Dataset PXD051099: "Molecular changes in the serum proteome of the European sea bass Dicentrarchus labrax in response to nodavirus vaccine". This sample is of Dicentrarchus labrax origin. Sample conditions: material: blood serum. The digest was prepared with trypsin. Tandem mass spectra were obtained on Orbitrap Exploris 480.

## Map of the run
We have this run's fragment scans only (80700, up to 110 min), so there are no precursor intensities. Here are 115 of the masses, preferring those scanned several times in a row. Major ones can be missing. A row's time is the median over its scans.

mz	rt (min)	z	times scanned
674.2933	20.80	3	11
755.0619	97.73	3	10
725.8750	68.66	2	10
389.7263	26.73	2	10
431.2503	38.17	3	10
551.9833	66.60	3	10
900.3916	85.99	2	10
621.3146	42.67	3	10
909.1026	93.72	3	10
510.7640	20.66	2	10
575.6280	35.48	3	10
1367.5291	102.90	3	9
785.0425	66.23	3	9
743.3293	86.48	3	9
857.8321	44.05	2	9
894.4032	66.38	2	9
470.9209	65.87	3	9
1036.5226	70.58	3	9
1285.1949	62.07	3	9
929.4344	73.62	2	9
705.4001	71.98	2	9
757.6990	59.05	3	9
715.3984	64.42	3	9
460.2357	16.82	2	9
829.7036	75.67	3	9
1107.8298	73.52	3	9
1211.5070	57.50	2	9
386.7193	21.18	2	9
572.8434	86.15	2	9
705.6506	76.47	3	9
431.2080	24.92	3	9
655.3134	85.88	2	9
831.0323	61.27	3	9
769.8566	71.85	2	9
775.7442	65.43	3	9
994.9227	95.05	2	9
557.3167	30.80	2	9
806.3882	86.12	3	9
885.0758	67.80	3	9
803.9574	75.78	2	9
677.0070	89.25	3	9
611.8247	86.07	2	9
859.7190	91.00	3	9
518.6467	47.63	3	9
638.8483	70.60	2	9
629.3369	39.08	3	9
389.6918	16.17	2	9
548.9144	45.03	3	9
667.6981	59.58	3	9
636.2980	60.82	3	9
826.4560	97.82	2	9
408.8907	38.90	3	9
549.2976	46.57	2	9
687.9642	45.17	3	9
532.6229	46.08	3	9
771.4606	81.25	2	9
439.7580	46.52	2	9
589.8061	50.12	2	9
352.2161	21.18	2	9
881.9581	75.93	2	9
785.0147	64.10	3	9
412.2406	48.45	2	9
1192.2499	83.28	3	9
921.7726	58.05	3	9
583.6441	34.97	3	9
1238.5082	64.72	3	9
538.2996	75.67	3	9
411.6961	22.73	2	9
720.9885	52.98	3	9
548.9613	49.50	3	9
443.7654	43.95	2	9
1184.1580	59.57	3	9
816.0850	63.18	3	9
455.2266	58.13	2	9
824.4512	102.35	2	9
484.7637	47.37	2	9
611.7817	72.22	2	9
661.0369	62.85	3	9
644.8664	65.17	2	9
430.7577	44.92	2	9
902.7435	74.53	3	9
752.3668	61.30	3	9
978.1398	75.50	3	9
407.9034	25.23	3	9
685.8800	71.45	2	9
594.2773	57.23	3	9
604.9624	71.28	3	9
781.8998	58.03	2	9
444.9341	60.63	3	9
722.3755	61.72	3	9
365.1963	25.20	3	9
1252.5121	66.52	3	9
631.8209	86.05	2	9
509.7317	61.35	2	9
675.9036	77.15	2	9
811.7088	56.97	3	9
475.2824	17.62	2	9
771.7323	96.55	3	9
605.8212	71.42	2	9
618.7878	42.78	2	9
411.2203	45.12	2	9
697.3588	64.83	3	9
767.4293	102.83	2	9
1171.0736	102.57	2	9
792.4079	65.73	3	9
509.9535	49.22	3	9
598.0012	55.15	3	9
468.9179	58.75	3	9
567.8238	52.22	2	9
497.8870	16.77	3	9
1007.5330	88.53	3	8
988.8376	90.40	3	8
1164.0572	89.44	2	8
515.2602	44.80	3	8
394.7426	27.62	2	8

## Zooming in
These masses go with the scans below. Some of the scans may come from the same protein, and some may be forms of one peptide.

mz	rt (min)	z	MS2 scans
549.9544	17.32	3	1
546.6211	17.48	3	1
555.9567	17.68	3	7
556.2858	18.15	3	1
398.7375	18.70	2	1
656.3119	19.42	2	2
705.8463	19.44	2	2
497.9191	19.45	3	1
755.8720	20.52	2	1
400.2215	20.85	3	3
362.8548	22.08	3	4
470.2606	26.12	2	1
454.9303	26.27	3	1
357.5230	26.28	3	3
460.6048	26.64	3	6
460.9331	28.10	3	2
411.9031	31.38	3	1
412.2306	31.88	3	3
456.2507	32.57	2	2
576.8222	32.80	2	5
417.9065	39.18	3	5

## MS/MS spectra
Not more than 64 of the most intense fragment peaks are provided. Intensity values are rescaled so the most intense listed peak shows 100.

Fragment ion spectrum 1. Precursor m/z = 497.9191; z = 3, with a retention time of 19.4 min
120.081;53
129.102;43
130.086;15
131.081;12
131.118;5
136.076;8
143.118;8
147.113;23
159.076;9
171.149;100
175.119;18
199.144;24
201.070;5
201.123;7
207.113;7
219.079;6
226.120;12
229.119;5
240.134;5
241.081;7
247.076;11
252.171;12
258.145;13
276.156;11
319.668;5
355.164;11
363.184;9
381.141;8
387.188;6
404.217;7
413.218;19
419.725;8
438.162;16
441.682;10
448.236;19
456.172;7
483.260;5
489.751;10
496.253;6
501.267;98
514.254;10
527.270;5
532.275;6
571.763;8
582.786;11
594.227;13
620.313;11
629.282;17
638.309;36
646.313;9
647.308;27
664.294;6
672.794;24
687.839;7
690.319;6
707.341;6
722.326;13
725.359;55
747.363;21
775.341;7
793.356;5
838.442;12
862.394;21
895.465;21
Labelled peaks: 147.113 y_1, 276.156 y_2, 404.217 y_3, 501.267 y_4, 319.668 y_5++, 725.359 y_6, 363.184 y_6++, 838.442 y_7, 419.725 y_7++, 895.465 y_8, 448.236 y_8++, 489.751 y_9++, 582.786 y_11++, 647.308 y_12++, 199.144 b_2, 514.254 b_5, 129.102 y_1-H2O, 130.086 y_1-NH3, 258.145 y_2-H2O, 387.188 y_3-NH3, 483.260 y_4-H2O, 620.313 y_5-H2O, 707.341 y_6-H2O, 638.309 y_12-H2O++, 687.839 y_13-H2O++, 171.149 a_2, 201.123 internal IS, 226.120 internal PQ, 229.119 internal VE, 355.164 internal PQE
Interpretation: VVEEGT[-18.0106]GISHPQEK
Match confidence: 0.55
Could also be: VVEE[-18.0106]GTGISHPQEK (confidence 0.30); something else (confidence 0.15)
The doubt is over which residue is modified.

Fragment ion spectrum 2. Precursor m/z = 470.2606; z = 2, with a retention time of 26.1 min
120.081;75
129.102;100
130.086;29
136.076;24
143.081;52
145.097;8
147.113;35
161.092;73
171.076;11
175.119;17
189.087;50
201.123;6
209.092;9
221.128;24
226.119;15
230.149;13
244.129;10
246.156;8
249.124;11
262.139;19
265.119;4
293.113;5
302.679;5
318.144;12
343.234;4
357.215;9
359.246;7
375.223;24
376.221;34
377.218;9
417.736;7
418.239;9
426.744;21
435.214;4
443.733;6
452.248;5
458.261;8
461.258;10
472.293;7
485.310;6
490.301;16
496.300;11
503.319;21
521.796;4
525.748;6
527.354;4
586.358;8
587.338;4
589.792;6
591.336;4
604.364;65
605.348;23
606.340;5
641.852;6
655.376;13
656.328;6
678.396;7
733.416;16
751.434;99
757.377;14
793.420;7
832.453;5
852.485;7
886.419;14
Labelled peaks: 147.113 y_1, 262.139 y_2, 375.223 y_3, 503.319 y_4, 604.364 y_5, 751.434 y_6, 376.221 y_6++, 852.485 y_7, 426.744 y_7++, 189.087 b_2, 129.102 y_1-H2O, 130.086 y_1-NH3, 244.129 y_2-H2O, 357.215 y_3-H2O, 485.310 y_4-H2O, 586.358 y_5-H2O, 587.338 y_5-NH3, 417.736 y_7-H2O++, 171.076 b_2-H2O, 318.144 b_3-H2O, 161.092 a_2, 461.258 precursor-H2O++, 221.128 internal TF-CO, 230.149 internal TK, 249.124 internal TF, 343.234 internal TKL, 377.218 internal FTK, 458.261 internal TKLD, 490.301 internal FTKL, 120.081 imm(F)
Interpretation: STFTKLDK
Match confidence: 0.99

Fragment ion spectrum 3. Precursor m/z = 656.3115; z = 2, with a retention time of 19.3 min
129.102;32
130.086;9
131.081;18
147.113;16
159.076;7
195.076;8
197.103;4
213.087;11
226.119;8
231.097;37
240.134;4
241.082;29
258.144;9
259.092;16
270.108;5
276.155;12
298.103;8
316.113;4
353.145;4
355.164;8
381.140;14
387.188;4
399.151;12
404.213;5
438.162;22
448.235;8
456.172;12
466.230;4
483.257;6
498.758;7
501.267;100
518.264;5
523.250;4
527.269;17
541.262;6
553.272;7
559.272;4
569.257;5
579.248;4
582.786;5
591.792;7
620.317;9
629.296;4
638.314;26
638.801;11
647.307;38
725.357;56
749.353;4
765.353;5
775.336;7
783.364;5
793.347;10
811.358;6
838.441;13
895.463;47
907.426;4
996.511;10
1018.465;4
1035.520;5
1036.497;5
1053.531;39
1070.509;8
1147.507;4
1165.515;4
Labelled peaks: 147.113 y_1, 276.155 y_2, 404.213 y_3, 501.267 y_4, 725.357 y_6, 838.441 y_7, 895.463 y_8, 448.235 y_8++, 996.511 y_9, 498.758 y_9++, 1053.531 y_10, 527.269 y_10++, 591.792 y_11++, 259.092 b_2, 316.113 b_3, 811.358 b_8, 1165.515 b_11, 129.102 y_1-H2O, 130.086 y_1-NH3, 258.144 y_2-H2O, 387.188 y_3-NH3, 483.257 y_4-H2O, 620.317 y_5-H2O, 1035.520 y_10-H2O, 1036.497 y_10-NH3, 518.264 y_10-H2O++, 582.786 y_11-H2O++, 241.082 b_2-H2O, 298.103 b_3-H2O, 399.151 b_4-H2O, 456.172 b_5-H2O, 569.257 b_6-H2O, 793.347 b_8-H2O, 1018.465 b_10-H2O, 1147.507 b_11-H2O, 231.097 a_2, 783.364 a_8, 647.307 precursor-H2O++, 131.081 internal GT-CO, 159.076 internal GT, 226.119 internal PQ, 355.164 internal PQE
Interpretation: EEGTGISHPQEK
Match confidence: 0.99

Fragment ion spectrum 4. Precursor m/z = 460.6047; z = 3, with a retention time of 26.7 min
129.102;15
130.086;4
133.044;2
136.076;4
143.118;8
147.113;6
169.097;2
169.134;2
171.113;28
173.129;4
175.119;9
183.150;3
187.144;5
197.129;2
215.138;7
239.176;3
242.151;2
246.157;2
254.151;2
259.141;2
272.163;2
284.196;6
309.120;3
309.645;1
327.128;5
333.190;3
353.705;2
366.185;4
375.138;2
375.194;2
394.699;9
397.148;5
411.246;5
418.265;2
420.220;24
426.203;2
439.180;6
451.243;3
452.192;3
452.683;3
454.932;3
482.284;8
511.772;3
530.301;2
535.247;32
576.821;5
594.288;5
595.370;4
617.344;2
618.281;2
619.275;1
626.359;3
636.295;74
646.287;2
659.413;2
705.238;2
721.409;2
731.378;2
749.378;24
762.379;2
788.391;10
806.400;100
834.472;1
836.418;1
Labelled peaks: 147.113 y_1, 418.265 y_4, 659.413 y_6, 576.821 y_10++, 626.359 y_11++, 721.409 b_6, 834.472 b_7, 617.344 b_11++, 129.102 y_1-H2O, 130.086 y_1-NH3, 511.772 y_9-NH3++, 454.932 precursor-NH3+++
Interpretation: KVLQDHLQLSAK
Match confidence: 0.90
Likely co-fragmented peptide: IGLTDSSAR (2+), giving 171.113 b_2, 175.119 y_1, 246.157 y_2, 284.196 b_3, 333.190 y_3, 420.220 y_4, 535.247 y_5, 636.295 y_6, 749.378 y_7, 806.400 y_8

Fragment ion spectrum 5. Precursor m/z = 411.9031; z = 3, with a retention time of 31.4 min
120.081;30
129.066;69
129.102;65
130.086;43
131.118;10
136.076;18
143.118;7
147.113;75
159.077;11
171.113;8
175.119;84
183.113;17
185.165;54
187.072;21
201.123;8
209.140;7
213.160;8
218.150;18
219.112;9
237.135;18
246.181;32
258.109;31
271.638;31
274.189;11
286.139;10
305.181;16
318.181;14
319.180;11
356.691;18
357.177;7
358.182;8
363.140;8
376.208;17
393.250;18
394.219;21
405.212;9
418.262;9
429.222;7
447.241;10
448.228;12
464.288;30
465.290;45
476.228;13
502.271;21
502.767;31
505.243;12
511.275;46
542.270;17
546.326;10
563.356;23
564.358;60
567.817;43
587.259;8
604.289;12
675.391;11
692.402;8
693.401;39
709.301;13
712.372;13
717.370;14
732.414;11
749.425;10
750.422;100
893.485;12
Labelled peaks: 147.113 y_1, 218.150 y_2, 305.181 y_3, 418.262 y_4, 546.326 y_5, 893.485 y_8, 447.241 y_8++, 511.275 y_9++, 567.817 y_10++, 213.160 b_2, 129.102 y_1-H2O, 130.086 y_1-NH3, 201.123 y_2-NH3, 502.271 y_9-H2O++, 502.767 y_9-NH3++, 185.165 a_2, 363.140 internal QD[-18.0106]H, 476.228 internal LQD[-18.0106]H
Interpretation: VLQD[-18.0106]HLQLSAK
Match confidence: 0.85
Could also be: something else (confidence 0.15)

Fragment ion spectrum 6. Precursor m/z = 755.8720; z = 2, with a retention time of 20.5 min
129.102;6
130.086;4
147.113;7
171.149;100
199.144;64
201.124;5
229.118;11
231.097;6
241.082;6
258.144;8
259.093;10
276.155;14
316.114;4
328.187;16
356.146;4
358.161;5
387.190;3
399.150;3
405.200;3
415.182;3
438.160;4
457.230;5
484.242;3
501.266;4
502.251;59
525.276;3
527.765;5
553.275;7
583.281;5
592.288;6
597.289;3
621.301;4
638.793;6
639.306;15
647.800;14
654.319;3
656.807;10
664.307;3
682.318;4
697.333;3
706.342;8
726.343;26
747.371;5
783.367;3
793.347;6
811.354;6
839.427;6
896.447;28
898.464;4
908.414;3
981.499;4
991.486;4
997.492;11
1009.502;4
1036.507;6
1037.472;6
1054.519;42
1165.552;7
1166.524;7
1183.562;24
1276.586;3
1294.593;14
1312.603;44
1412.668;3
Labelled peaks: 147.113 y_1, 276.155 y_2, 405.200 y_3, 502.251 y_4, 639.306 y_5, 726.343 y_6, 839.427 y_7, 896.447 y_8, 997.492 y_9, 1054.519 y_10, 527.765 y_10++, 1183.562 y_11, 592.288 y_11++, 1312.603 y_12, 656.807 y_12++, 706.342 y_13++, 199.144 b_2, 328.187 b_3, 457.230 b_4, 1009.502 b_10, 129.102 y_1-H2O, 130.086 y_1-NH3, 258.144 y_2-H2O, 387.190 y_3-H2O, 484.242 y_4-H2O, 621.301 y_5-H2O, 1036.507 y_10-H2O, 1165.552 y_11-H2O, 1166.524 y_11-NH3, 583.281 y_11-H2O++, 1294.593 y_12-H2O, 647.800 y_12-H2O++, 697.333 y_13-H2O++, 597.289 b_6-H2O, 991.486 b_10-H2O, 171.149 a_2, 981.499 a_10, 201.124 internal IS, 229.118 internal VE, 231.097 internal EE-CO, 241.082 internal EE-H2O, 259.093 internal EE, 316.114 internal EEG, 356.146 internal PQ[+0.9840]E, 358.161 internal VEE, 415.182 internal VEEG
Interpretation: VVEEGTGISHPQ[+0.9840]EK
Match confidence: 0.99

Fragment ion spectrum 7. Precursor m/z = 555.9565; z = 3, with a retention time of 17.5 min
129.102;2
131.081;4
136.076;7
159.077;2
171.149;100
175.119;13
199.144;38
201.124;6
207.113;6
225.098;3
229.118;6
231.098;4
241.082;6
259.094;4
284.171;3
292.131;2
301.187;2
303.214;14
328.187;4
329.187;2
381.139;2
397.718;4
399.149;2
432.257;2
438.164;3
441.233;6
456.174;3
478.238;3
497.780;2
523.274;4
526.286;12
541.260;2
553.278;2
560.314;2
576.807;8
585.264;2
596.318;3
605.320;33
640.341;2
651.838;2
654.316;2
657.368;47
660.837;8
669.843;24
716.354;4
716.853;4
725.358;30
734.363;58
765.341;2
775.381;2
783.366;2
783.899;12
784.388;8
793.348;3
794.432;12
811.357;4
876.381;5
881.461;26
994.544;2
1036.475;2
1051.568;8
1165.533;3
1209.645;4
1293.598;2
Relative to scan 6, this peptide measures about 155.12 Da heavier. The peaks in common include scan 6's b_2 and b_3. Moved by the same mass: that scan's y_3 to 560.314 (y_4 here), y_4 to 657.368 (y_5 here), y_5 to 794.432 (y_6 here), y_6 to 881.461 (y_7 here), y_7 to 994.544 (y_8 here).
Labelled peaks: 175.119 y_1, 303.214 y_2, 432.257 y_3, 560.314 y_4, 657.368 y_5, 329.187 y_5++, 794.432 y_6, 397.718 y_6++, 881.461 y_7, 441.233 y_7++, 994.544 y_8, 497.780 y_8++, 1051.568 y_9, 526.286 y_9++, 576.807 y_10++, 1209.645 y_11, 605.320 y_11++, 669.843 y_12++, 734.363 y_13++, 783.899 y_14++, 199.144 b_2, 328.187 b_3, 640.341 y_5-NH3, 596.318 y_11-H2O++, 660.837 y_12-H2O++, 725.358 y_13-H2O++, 775.381 y_14-NH3++, 654.316 b_7-H2O, 171.149 a_2, 131.081 internal GT-CO, 159.077 internal GT, 201.124 internal IS, 225.098 internal SH, 229.118 internal VE, 231.098 internal EE-CO, 241.082 internal EE-H2O, 259.094 internal EE
Interpretation: VVEEGTGISHPQEKR
Match confidence: 0.99

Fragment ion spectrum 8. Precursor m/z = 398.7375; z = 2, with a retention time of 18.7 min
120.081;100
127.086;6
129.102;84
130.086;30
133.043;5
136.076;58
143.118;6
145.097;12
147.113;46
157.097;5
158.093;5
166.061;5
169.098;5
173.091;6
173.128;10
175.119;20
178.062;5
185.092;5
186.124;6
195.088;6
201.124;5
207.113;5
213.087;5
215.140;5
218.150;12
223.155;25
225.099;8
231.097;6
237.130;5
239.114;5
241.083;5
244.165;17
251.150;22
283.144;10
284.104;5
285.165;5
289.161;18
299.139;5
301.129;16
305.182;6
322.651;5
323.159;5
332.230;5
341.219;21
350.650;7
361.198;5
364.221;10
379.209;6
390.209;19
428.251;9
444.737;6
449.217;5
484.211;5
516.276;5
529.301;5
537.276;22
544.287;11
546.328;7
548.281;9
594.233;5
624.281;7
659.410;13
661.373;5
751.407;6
Relative to scan 5, the neutral mass is about 437.23 Da lighter. Shared peaks include scan 5's y_1, y_2, y_3 and y_5.
Labelled peaks: 147.113 y_1, 218.150 y_2, 305.182 y_3, 546.328 y_5, 659.410 y_6, 251.150 b_2, 379.209 b_3, 129.102 y_1-H2O, 130.086 y_1-NH3, 201.124 y_2-NH3, 529.301 y_5-NH3, 361.198 b_3-H2O, 223.155 a_2
Interpretation: HLQLSAK
Match confidence: 0.99

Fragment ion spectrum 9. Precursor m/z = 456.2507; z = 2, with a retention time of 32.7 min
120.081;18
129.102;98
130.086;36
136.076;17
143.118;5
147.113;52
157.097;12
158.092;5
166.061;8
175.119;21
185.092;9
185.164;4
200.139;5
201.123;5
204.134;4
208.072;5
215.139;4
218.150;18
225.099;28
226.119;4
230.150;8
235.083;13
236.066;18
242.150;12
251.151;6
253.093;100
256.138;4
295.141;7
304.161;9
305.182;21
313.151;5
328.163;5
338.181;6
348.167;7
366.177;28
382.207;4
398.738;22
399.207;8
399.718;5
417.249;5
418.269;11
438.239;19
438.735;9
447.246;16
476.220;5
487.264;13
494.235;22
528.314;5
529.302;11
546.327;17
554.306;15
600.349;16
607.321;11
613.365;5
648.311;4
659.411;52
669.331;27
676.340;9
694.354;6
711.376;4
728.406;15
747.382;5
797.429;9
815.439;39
Compared with scan 8, the neutral mass is about 115.03 Da heavier. Shared peaks include that scan's y_1, y_2, y_3, y_5 and y_6. Moved by the same mass: scan 8's b_2 to 366.177 (b_3 here), b_3 to 494.235 (b_4 here).
Labelled peaks: 147.113 y_1, 218.150 y_2, 305.182 y_3, 418.269 y_4, 546.327 y_5, 659.411 y_6, 398.738 y_7++, 253.093 b_2, 366.177 b_3, 494.235 b_4, 607.321 b_5, 304.161 b_5++, 694.354 b_6, 129.102 y_1-H2O, 130.086 y_1-NH3, 200.139 y_2-H2O, 201.123 y_2-NH3, 528.314 y_5-H2O, 529.302 y_5-NH3, 235.083 b_2-H2O, 348.167 b_3-H2O, 676.340 b_6-H2O, 747.382 b_7-H2O, 225.099 a_2, 338.181 a_3, 447.246 precursor-H2O++, 242.150 internal LQ, 251.151 internal HL
Interpretation: DHLQLSAK
Match confidence: 0.99

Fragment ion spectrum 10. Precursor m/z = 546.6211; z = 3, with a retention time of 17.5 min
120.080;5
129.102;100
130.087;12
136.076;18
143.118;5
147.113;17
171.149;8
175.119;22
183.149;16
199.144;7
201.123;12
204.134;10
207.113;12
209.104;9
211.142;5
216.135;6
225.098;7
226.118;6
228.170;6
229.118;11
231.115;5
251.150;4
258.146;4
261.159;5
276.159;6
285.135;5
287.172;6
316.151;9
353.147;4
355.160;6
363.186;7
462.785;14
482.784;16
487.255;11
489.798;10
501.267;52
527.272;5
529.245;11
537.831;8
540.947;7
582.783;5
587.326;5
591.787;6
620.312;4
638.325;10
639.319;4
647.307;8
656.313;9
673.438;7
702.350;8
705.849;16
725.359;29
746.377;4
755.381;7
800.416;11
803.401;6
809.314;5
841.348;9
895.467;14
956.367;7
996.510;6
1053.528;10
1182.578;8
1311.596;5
Against scan 3, this peptide measures about 326.23 Da heavier. Shared peaks include scan 3's y_2, y_4, y_6, y_8, y_9, y_10, y_10++ and y_11++.
Labelled peaks: 147.113 y_1, 276.159 y_2, 501.267 y_4, 638.325 y_5, 725.359 y_6, 363.186 y_6++, 895.467 y_8, 996.510 y_9, 1053.528 y_10, 527.272 y_10++, 1182.578 y_11, 591.787 y_11++, 656.313 y_12++, 705.849 y_13++, 755.381 y_14++, 228.170 b_2, 800.416 b_8, 746.377 b_14++, 129.102 y_1-H2O, 130.087 y_1-NH3, 258.146 y_2-H2O, 620.312 y_5-H2O, 582.783 y_11-H2O++, 647.307 y_12-H2O++, 211.142 b_2-NH3, 540.947 precursor-NH3+++, 355.160 internal PQE
Interpretation: KVVEEGTGISHPQEK
Match confidence: 0.99

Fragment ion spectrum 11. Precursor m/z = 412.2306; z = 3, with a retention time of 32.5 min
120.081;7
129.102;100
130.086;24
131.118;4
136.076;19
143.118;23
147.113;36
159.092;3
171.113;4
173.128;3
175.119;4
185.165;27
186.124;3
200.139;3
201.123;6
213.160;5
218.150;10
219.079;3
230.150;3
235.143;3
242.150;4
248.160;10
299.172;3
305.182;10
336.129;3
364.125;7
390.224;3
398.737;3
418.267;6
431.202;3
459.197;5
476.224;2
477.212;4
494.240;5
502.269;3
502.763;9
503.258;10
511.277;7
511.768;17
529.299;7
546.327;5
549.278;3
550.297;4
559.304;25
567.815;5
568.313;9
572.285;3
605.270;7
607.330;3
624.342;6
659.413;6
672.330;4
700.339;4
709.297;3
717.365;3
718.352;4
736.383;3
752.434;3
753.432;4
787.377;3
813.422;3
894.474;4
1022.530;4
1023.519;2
Labelled peaks: no assignments
Interpretation: not identified

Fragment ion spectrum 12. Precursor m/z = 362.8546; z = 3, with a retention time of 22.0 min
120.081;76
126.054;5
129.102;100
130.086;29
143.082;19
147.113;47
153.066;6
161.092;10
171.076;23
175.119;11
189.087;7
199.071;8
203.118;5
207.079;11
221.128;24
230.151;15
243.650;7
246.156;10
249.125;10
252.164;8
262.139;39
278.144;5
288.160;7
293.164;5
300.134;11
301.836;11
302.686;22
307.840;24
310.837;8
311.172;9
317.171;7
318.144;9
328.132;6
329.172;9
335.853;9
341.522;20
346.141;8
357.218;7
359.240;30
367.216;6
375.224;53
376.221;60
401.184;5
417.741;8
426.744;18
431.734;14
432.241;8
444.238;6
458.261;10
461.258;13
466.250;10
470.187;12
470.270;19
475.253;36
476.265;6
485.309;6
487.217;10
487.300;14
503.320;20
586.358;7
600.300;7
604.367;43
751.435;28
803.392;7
Relative to scan 2, this peptide measures about 147.04 Da heavier. Recurring here: scan 2's y_1, y_2, y_3, y_4, y_5, y_6, y_6++ and y_7++.
Labelled peaks: 147.113 y_1, 262.139 y_2, 375.224 y_3, 503.320 y_4, 252.164 y_4++, 604.367 y_5, 302.686 y_5++, 751.435 y_6, 376.221 y_6++, 426.744 y_7++, 129.102 y_1-H2O, 130.086 y_1-NH3, 485.309 y_4-H2O, 243.650 y_4-NH3++, 586.358 y_5-H2O, 367.216 y_6-H2O++, 417.741 y_7-H2O++, 461.258 y_8-H2O++, 171.076 b_2-CH4SO, 207.079 a_2, 341.522 precursor-CH4SO+++, 161.092 internal ST-CO, 189.087 internal ST, 221.128 internal TF-CO, 230.151 internal TK, 249.125 internal TF, 458.261 internal TKLD, 120.081 imm(F)
Interpretation: M[+15.9949]STFTKLDK
Match confidence: 0.99
Likely co-fragmented peptide: KEDNLQLAR (3+), giving 175.119 y_1, 246.156 y_2, 359.240 y_3, 487.217 b_4, 487.300 y_4, 600.300 b_5

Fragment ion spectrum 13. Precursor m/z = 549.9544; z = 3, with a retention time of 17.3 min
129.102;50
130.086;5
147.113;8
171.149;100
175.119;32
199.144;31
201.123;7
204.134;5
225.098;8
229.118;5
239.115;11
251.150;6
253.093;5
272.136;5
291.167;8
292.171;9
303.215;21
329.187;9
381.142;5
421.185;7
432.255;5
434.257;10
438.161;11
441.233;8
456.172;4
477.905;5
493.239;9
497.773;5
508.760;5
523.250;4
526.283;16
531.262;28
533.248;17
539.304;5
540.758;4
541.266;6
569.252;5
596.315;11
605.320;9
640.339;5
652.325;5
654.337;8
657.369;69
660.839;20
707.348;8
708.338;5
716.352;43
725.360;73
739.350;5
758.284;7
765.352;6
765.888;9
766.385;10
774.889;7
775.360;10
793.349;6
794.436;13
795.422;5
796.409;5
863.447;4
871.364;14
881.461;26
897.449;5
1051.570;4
Compared with scan 7, the neutral mass is about 18.01 Da lighter. Shared peaks include scan 7's y_5, y_5++, y_6, y_7, y_7++, y_8++, y_9 and y_9++. Shifted by that mass, divided by the ion's charge: that scan's y_11++ to 596.315, y_12++ to 660.839, y_13++ to 725.360, y_14++ to 774.889.
Labelled peaks: 175.119 y_1, 303.215 y_2, 432.255 y_3, 657.369 y_5, 329.187 y_5++, 794.436 y_6, 881.461 y_7, 441.233 y_7++, 497.773 y_8++, 1051.570 y_9, 526.283 y_9++, 596.315 y_11++, 660.839 y_12++, 725.360 y_13++, 774.889 y_14++, 199.144 b_2, 640.339 y_5-NH3, 863.447 y_7-H2O, 652.325 y_12-NH3++, 716.352 y_13-H2O++, 765.888 y_14-H2O++, 766.385 y_14-NH3++, 171.149 a_2, 201.123 internal IS, 225.098 internal SH, 229.118 internal VE
Interpretation: VVEEGT[-18.0106]GISHPQEKR
Match confidence: 0.65
Could also be: VVEE[-18.0106]GTGISHPQEKR (confidence 0.20)
The doubt is over which residue is modified.

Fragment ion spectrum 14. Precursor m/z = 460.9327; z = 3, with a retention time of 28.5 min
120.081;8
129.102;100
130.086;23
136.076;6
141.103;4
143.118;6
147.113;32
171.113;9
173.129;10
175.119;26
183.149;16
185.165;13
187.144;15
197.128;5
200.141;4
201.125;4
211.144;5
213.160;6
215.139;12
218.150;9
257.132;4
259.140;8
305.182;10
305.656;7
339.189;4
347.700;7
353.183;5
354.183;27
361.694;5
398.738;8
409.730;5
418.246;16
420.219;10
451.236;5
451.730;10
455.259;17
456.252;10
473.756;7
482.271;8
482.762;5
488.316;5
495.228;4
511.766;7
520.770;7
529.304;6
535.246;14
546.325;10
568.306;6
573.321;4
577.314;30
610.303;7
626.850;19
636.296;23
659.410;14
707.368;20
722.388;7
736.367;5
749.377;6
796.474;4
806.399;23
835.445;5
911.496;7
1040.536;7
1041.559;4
Compared with scan 4, the neutral mass is about 0.98 Da heavier. The peaks in common include scan 4's y_1 and y_6. Shifted by that mass, divided by the ion's charge: scan 4's b_6 to 722.388, y_10++ to 577.314, y_11++ to 626.850.
Labelled peaks: 147.113 y_1, 218.150 y_2, 305.182 y_3, 546.325 y_5, 659.410 y_6, 796.474 y_7, 398.738 y_7++, 911.496 y_8, 456.252 y_8++, 1040.536 y_9, 520.770 y_9++, 577.314 y_10++, 626.850 y_11++, 722.388 b_6, 361.694 b_6++, 482.271 b_8++, 129.102 y_1-H2O, 130.086 y_1-NH3, 200.141 y_2-H2O, 201.125 y_2-NH3, 529.304 y_5-NH3, 511.766 y_9-H2O++, 211.144 b_2-NH3, 353.183 b_6-NH3++, 473.756 b_8-NH3++, 573.321 b_10-H2O++, 455.259 precursor-NH3+++
Interpretation: KVLQ[+0.9840]DHLQLSAK
Match confidence: 0.99

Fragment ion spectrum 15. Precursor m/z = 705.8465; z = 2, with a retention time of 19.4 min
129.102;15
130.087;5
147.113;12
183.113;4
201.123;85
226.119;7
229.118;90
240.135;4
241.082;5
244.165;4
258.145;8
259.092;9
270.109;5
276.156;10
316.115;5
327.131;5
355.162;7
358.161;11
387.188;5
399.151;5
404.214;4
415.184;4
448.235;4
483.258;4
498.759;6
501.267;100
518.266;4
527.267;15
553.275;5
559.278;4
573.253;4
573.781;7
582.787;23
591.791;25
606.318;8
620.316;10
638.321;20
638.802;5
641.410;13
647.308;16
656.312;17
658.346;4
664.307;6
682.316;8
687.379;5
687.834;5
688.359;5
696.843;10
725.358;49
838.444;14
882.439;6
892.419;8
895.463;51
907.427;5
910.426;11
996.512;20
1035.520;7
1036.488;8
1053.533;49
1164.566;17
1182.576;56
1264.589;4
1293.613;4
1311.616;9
Relative to scan 3, the neutral mass is about 99.07 Da heavier. Recurring here: scan 3's y_7, y_8, y_8++, y_9, y_9++, y_10, y_10++ and y_11++. Moved by the same mass: scan 3's b_2 to 358.161 (b_3 here), b_3 to 415.184 (b_4 here), b_8 to 910.426 (b_9 here), b_11 to 1264.589 (b_12 here).
Labelled peaks: 147.113 y_1, 276.156 y_2, 404.214 y_3, 501.267 y_4, 638.321 y_5, 725.358 y_6, 838.444 y_7, 895.463 y_8, 448.235 y_8++, 996.512 y_9, 498.759 y_9++, 1053.533 y_10, 527.267 y_10++, 1182.576 y_11, 591.791 y_11++, 1311.616 y_12, 656.312 y_12++, 229.118 b_2, 358.161 b_3, 415.184 b_4, 573.253 b_6, 910.426 b_9, 1264.589 b_12, 129.102 y_1-H2O, 130.087 y_1-NH3, 258.145 y_2-H2O, 387.188 y_3-NH3, 483.258 y_4-H2O, 620.316 y_5-H2O, 1035.520 y_10-H2O, 518.266 y_10-H2O++, 1164.566 y_11-H2O, 582.787 y_11-H2O++, 1293.613 y_12-H2O, 647.308 y_12-H2O++, 892.419 b_9-H2O, 201.123 a_2, 696.843 precursor-H2O++, 226.119 internal PQ, 241.082 internal EE-H2O, 259.092 internal EE, 316.115 internal EEG, 355.162 internal PQE
Interpretation: VEEGTGISHPQEK
Match confidence: 0.99

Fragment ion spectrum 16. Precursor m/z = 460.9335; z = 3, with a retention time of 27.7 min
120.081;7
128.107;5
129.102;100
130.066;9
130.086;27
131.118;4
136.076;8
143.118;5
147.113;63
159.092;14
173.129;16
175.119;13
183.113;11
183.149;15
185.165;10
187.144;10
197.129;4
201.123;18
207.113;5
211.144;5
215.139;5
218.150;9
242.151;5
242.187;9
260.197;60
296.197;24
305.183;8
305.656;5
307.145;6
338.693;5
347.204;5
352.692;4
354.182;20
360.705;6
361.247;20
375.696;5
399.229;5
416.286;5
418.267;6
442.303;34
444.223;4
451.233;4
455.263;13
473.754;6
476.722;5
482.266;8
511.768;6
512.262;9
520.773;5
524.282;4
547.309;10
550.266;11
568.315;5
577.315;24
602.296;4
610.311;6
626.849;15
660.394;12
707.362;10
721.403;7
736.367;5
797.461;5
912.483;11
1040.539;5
The same precursor as scan 14. A modification may sit on another residue here, which would move the fragments between the two sites. The peaks in common include that scan's b_8++, y_1, y_2, y_3, y_9, y_9++, y_10++ and y_11++.
Labelled peaks: 147.113 y_1, 218.150 y_2, 305.183 y_3, 418.267 y_4, 547.309 y_5, 660.394 y_6, 399.229 y_7++, 912.483 y_8, 1040.539 y_9, 520.773 y_9++, 577.315 y_10++, 626.849 y_11++, 721.403 b_6, 482.266 b_8++, 129.102 y_1-H2O, 130.086 y_1-NH3, 201.123 y_2-NH3, 511.768 y_9-H2O++, 512.262 y_9-NH3++, 568.315 y_10-H2O++, 211.144 b_2-NH3, 352.692 b_6-NH3++, 473.754 b_8-NH3++, 455.263 precursor-NH3+++
Interpretation: KVLQDHLQ[+0.9840]LSAK
Match confidence: 0.99

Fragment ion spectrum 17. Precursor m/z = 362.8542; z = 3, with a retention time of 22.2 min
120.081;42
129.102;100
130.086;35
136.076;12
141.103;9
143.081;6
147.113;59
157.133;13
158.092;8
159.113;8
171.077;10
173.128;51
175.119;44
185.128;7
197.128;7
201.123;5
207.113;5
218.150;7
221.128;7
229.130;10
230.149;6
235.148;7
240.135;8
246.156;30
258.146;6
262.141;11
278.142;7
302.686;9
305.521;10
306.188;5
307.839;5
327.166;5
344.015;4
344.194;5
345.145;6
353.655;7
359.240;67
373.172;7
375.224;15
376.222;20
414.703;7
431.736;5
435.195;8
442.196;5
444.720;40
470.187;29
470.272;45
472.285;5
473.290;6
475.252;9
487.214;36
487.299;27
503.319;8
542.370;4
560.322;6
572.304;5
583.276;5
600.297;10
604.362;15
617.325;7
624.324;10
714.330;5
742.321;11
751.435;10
The same precursor as scan 12 and at about the same time. Shared peaks include that scan's y_1, y_2, y_3, y_4, y_5, y_5++, y_6 and y_6++.
Labelled peaks: 147.113 y_1, 262.141 y_2, 375.224 y_3, 503.319 y_4, 604.362 y_5, 302.686 y_5++, 751.435 y_6, 376.222 y_6++, 129.102 y_1-H2O, 130.086 y_1-NH3, 171.077 b_2-CH4SO, 120.081 imm(F)
Interpretation: M[+15.9949]STFTKLDK
Match confidence: 0.99
Likely co-fragmented peptide: KEDNLQLAR (3+), giving 175.119 y_1, 246.156 y_2, 258.146 b_2, 359.240 y_3, 373.172 b_3, 487.214 b_4, 487.299 y_4, 600.297 b_5

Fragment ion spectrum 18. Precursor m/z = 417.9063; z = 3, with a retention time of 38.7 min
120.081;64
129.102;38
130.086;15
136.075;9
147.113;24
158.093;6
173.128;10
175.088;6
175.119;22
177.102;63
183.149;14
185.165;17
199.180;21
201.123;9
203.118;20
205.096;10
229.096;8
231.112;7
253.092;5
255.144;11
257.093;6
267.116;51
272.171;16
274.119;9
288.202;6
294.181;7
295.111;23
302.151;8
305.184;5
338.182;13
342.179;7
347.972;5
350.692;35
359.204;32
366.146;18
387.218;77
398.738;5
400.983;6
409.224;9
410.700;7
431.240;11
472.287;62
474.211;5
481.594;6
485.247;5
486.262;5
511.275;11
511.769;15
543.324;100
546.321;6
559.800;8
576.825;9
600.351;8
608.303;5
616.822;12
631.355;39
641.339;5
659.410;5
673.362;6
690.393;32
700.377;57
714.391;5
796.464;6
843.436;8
Relative to scan 5, the neutral mass is about 18.01 Da heavier. Shared peaks include that scan's y_1, y_3 and y_5. Moved by the same mass, divided by the ion's charge: that scan's y_10++ to 576.825.
Labelled peaks: 147.113 y_1, 305.184 y_3, 546.321 y_5, 659.410 y_6, 796.464 y_7, 398.738 y_7++, 576.825 y_10++, 129.102 y_1-H2O, 130.086 y_1-NH3, 201.123 y_2-NH3, 511.275 y_9-H2O++, 511.769 y_9-NH3++, 185.165 a_2
Interpretation: VLQDHLQLSAK
Match confidence: 0.90

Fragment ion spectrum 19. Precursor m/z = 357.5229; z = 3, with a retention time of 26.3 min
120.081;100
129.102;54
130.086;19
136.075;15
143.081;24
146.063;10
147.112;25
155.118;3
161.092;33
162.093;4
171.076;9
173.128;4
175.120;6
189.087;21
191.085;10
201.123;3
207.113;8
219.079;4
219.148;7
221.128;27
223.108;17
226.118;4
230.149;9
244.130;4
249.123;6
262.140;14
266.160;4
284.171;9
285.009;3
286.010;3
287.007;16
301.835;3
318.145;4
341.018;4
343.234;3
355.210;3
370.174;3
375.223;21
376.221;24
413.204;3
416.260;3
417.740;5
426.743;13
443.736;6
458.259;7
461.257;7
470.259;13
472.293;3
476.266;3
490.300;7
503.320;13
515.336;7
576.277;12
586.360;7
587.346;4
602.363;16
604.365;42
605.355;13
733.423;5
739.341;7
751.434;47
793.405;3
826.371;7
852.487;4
Compared with scan 17, this peptide measures about 15.99 Da lighter. Recurring here: that scan's y_1, y_2, y_3, y_4, y_5, y_6 and y_6++.
Labelled peaks: 147.112 y_1, 262.140 y_2, 375.223 y_3, 503.320 y_4, 604.365 y_5, 751.434 y_6, 376.221 y_6++, 852.487 y_7, 426.743 y_7++, 470.259 y_8++, 219.079 b_2, 129.102 y_1-H2O, 130.086 y_1-NH3, 244.130 y_2-H2O, 586.360 y_5-H2O, 733.423 y_6-H2O, 417.740 y_7-H2O++, 461.257 y_8-H2O++, 191.085 a_2, 161.092 internal ST-CO, 171.076 internal ST-H2O, 189.087 internal ST, 221.128 internal TF-CO, 230.149 internal TK, 249.123 internal TF, 343.234 internal TKL, 458.259 internal TKLD, 490.300 internal FTKL, 120.081 imm(F), 162.093 internal ST-CO 13C
Interpretation: MSTFTKLDK
Match confidence: 0.99

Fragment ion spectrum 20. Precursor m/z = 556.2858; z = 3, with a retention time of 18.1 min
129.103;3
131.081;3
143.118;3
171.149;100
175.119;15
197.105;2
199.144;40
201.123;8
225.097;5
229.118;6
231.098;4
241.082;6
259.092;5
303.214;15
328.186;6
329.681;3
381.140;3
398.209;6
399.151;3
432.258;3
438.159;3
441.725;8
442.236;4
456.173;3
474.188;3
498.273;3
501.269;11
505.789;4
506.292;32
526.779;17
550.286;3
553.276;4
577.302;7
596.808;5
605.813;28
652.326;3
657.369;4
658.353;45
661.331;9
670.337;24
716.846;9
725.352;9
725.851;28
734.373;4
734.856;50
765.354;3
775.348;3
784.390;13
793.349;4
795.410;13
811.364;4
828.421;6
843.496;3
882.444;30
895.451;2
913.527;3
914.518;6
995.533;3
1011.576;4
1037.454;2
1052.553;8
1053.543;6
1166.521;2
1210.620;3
Relative to scan 7, this peptide measures about 0.99 Da heavier. Recurring here: that scan's b_2, b_3, y_1, y_2 and y_3. Moved by the same mass, divided by the ion's charge: that scan's y_5 to 658.353, y_5++ to 329.681, y_6 to 795.410, y_6++ to 398.209, y_7 to 882.444.
Labelled peaks: 175.119 y_1, 303.214 y_2, 432.258 y_3, 658.353 y_5, 329.681 y_5++, 795.410 y_6, 398.209 y_6++, 882.444 y_7, 441.725 y_7++, 995.533 y_8, 498.273 y_8++, 1052.553 y_9, 526.779 y_9++, 577.302 y_10++, 1210.620 y_11, 605.813 y_11++, 670.337 y_12++, 734.856 y_13++, 784.390 y_14++, 199.144 b_2, 328.186 b_3, 596.808 y_11-H2O++, 661.331 y_12-H2O++, 725.851 y_13-H2O++, 171.149 a_2, 550.286 precursor-H2O+++, 197.105 internal SH-CO, 201.123 internal IS, 225.097 internal SH, 229.118 internal VE, 231.098 internal EE-CO, 241.082 internal EE-H2O, 259.092 internal EE
Interpretation: VVEEGTGISHPQ[+0.9840]EKR
Match confidence: 0.98

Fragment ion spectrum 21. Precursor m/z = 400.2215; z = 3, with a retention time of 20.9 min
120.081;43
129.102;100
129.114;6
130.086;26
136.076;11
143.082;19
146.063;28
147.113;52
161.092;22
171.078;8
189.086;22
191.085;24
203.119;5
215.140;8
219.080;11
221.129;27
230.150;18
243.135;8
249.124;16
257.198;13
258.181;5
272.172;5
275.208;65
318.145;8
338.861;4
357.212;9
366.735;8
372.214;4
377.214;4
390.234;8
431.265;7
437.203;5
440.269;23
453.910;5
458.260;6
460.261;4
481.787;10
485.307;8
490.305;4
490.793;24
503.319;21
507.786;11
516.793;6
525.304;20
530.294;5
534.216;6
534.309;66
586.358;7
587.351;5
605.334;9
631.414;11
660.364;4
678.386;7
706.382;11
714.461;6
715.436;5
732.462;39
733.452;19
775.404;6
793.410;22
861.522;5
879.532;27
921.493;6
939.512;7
Compared with scan 19, the neutral mass is about 128.10 Da heavier. Shared peaks include that scan's b_2 and y_1. Moved by the same mass: that scan's y_2 to 390.234 (y_3 here), y_3 to 503.319 (y_4 here), y_4 to 631.414 (y_5 here), y_5 to 732.462 (y_6 here), y_6 to 879.532 (y_7 here).
Labelled peaks: 147.113 y_1, 275.208 y_2, 390.234 y_3, 503.319 y_4, 631.414 y_5, 732.462 y_6, 366.735 y_6++, 879.532 y_7, 440.269 y_7++, 490.793 y_8++, 534.309 y_9++, 219.080 b_2, 129.102 y_1-H2O, 130.086 y_1-NH3, 257.198 y_2-H2O, 258.181 y_2-NH3, 485.307 y_4-H2O, 715.436 y_6-NH3, 861.522 y_7-H2O, 431.265 y_7-H2O++, 481.787 y_8-H2O++, 525.304 y_9-H2O++, 191.085 a_2, 161.092 internal ST-CO, 171.078 internal ST-H2O, 189.086 internal ST, 221.129 internal TF-CO, 230.150 internal TK, 249.124 internal TF, 357.212 internal KLD, 437.203 internal STFT, 458.260 internal TKLD, 490.305 internal FTKL, 120.081 imm(F)
Interpretation: MSTFTKLDKK
Match confidence: 0.99

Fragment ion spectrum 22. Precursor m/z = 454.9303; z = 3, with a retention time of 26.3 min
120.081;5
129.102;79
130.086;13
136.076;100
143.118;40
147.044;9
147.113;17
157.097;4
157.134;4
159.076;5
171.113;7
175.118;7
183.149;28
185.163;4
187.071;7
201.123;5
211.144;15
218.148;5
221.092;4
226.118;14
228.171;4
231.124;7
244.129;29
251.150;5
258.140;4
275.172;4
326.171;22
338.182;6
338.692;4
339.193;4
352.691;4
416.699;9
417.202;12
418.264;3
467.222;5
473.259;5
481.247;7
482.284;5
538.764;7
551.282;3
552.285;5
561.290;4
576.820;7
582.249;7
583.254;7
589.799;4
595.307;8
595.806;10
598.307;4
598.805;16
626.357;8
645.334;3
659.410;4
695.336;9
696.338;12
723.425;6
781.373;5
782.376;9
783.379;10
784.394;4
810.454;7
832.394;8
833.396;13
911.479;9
Labelled peaks: no assignments
Interpretation: none found

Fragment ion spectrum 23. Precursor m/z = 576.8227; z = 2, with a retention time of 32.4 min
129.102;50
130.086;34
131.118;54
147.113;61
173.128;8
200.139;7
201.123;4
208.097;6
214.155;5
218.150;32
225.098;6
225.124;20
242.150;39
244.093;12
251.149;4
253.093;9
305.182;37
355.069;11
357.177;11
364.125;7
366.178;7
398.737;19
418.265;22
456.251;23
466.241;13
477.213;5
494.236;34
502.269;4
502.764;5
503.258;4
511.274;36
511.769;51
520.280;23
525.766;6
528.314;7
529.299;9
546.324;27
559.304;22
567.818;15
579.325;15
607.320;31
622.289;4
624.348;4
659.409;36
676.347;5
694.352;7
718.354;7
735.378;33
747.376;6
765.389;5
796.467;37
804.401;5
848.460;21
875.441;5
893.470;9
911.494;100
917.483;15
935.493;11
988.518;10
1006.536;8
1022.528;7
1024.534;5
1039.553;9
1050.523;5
Relative to scan 18, the neutral mass is about 99.07 Da lighter. Shared peaks include that scan's y_1, y_3, y_5, y_6, y_7 and y_7++.
Labelled peaks: 147.113 y_1, 218.150 y_2, 305.182 y_3, 418.265 y_4, 546.324 y_5, 659.409 y_6, 796.467 y_7, 398.737 y_7++, 911.494 y_8, 456.251 y_8++, 1039.553 y_9, 520.280 y_9++, 242.150 b_2, 357.177 b_3, 494.236 b_4, 607.320 b_5, 735.378 b_6, 848.460 b_7, 935.493 b_8, 1006.536 b_9, 129.102 y_1-H2O, 130.086 y_1-NH3, 200.139 y_2-H2O, 201.123 y_2-NH3, 528.314 y_5-H2O, 529.299 y_5-NH3, 1022.528 y_9-NH3, 511.274 y_9-H2O++, 511.769 y_9-NH3++, 225.124 b_2-NH3, 477.213 b_4-NH3, 718.354 b_6-NH3, 917.483 b_8-H2O, 988.518 b_9-H2O, 214.155 a_2, 466.241 a_4, 579.325 a_5, 567.818 precursor-H2O++, 225.098 internal DH-CO, 244.093 internal QD, 251.149 internal HL, 253.093 internal DH, 366.178 internal DHL
Interpretation: LQDHLQLSAK
Match confidence: 0.99

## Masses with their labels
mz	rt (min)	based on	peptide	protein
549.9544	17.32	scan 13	VVEEGT[-18.0106]GISHPQEKR (site uncertain)	Alpha-2-macroglobulin (A0A8P4G730)
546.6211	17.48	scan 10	KVVEEGTGISHPQEK	Alpha-2-macroglobulin (A0A8P4G730)
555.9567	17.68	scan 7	VVEEGTGISHPQEKR	Alpha-2-macroglobulin (A0A8P4G730)
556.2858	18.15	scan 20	VVEEGTGISHPQ[+0.9840]EKR	Alpha-2-macroglobulin (A0A8P4G730)
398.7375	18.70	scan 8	HLQLSAK	Alpha-2-macroglobulin (A0A8P4G730)
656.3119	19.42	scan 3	EEGTGISHPQEK	Alpha-2-macroglobulin (A0A8P4G730)
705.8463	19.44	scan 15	VEEGTGISHPQEK	Alpha-2-macroglobulin (A0A8P4G730)
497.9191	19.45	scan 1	VVEEGT[-18.0106]GISHPQEK (site uncertain)	Alpha-2-macroglobulin (A0A8P4G730)
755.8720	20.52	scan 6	VVEEGTGISHPQ[+0.9840]EK	Alpha-2-macroglobulin (A0A8P4G730)
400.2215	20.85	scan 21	MSTFTKLDKK	Alpha-2-macroglobulin (A0A8P4G730)
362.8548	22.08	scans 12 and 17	M[+15.9949]STFTKLDK	Alpha-2-macroglobulin (A0A8P4G730)
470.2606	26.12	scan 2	STFTKLDK	Alpha-2-macroglobulin (A0A8P4G730)
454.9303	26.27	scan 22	not assigned	-
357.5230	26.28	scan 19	MSTFTKLDK	Alpha-2-macroglobulin (A0A8P4G730)
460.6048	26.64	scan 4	KVLQDHLQLSAK	Alpha-2-macroglobulin (A0A8P4G730)
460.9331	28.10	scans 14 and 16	KVLQDHLQ[+0.9840]LSAK	Alpha-2-macroglobulin (A0A8P4G730)
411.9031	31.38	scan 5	VLQD[-18.0106]HLQLSAK	Alpha-2-macroglobulin (A0A8P4G730)
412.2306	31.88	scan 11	not assigned	-
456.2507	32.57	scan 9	DHLQLSAK	Alpha-2-macroglobulin (A0A8P4G730)
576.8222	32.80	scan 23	LQDHLQLSAK	Alpha-2-macroglobulin (A0A8P4G730)
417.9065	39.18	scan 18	VLQDHLQLSAK	Alpha-2-macroglobulin (A0A8P4G730)

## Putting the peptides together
- Scans 1, 2, 3, 4, 5, 6, 7, 8, 9, 10, 12, 13, 14, 15, 16, 17, 18, 19, 20, 21 and 23: 13 peptides of Alpha-2-macroglobulin (LOC127362165, A0A8P4G730). These scans cover residues 313-348 of its 1460 residues.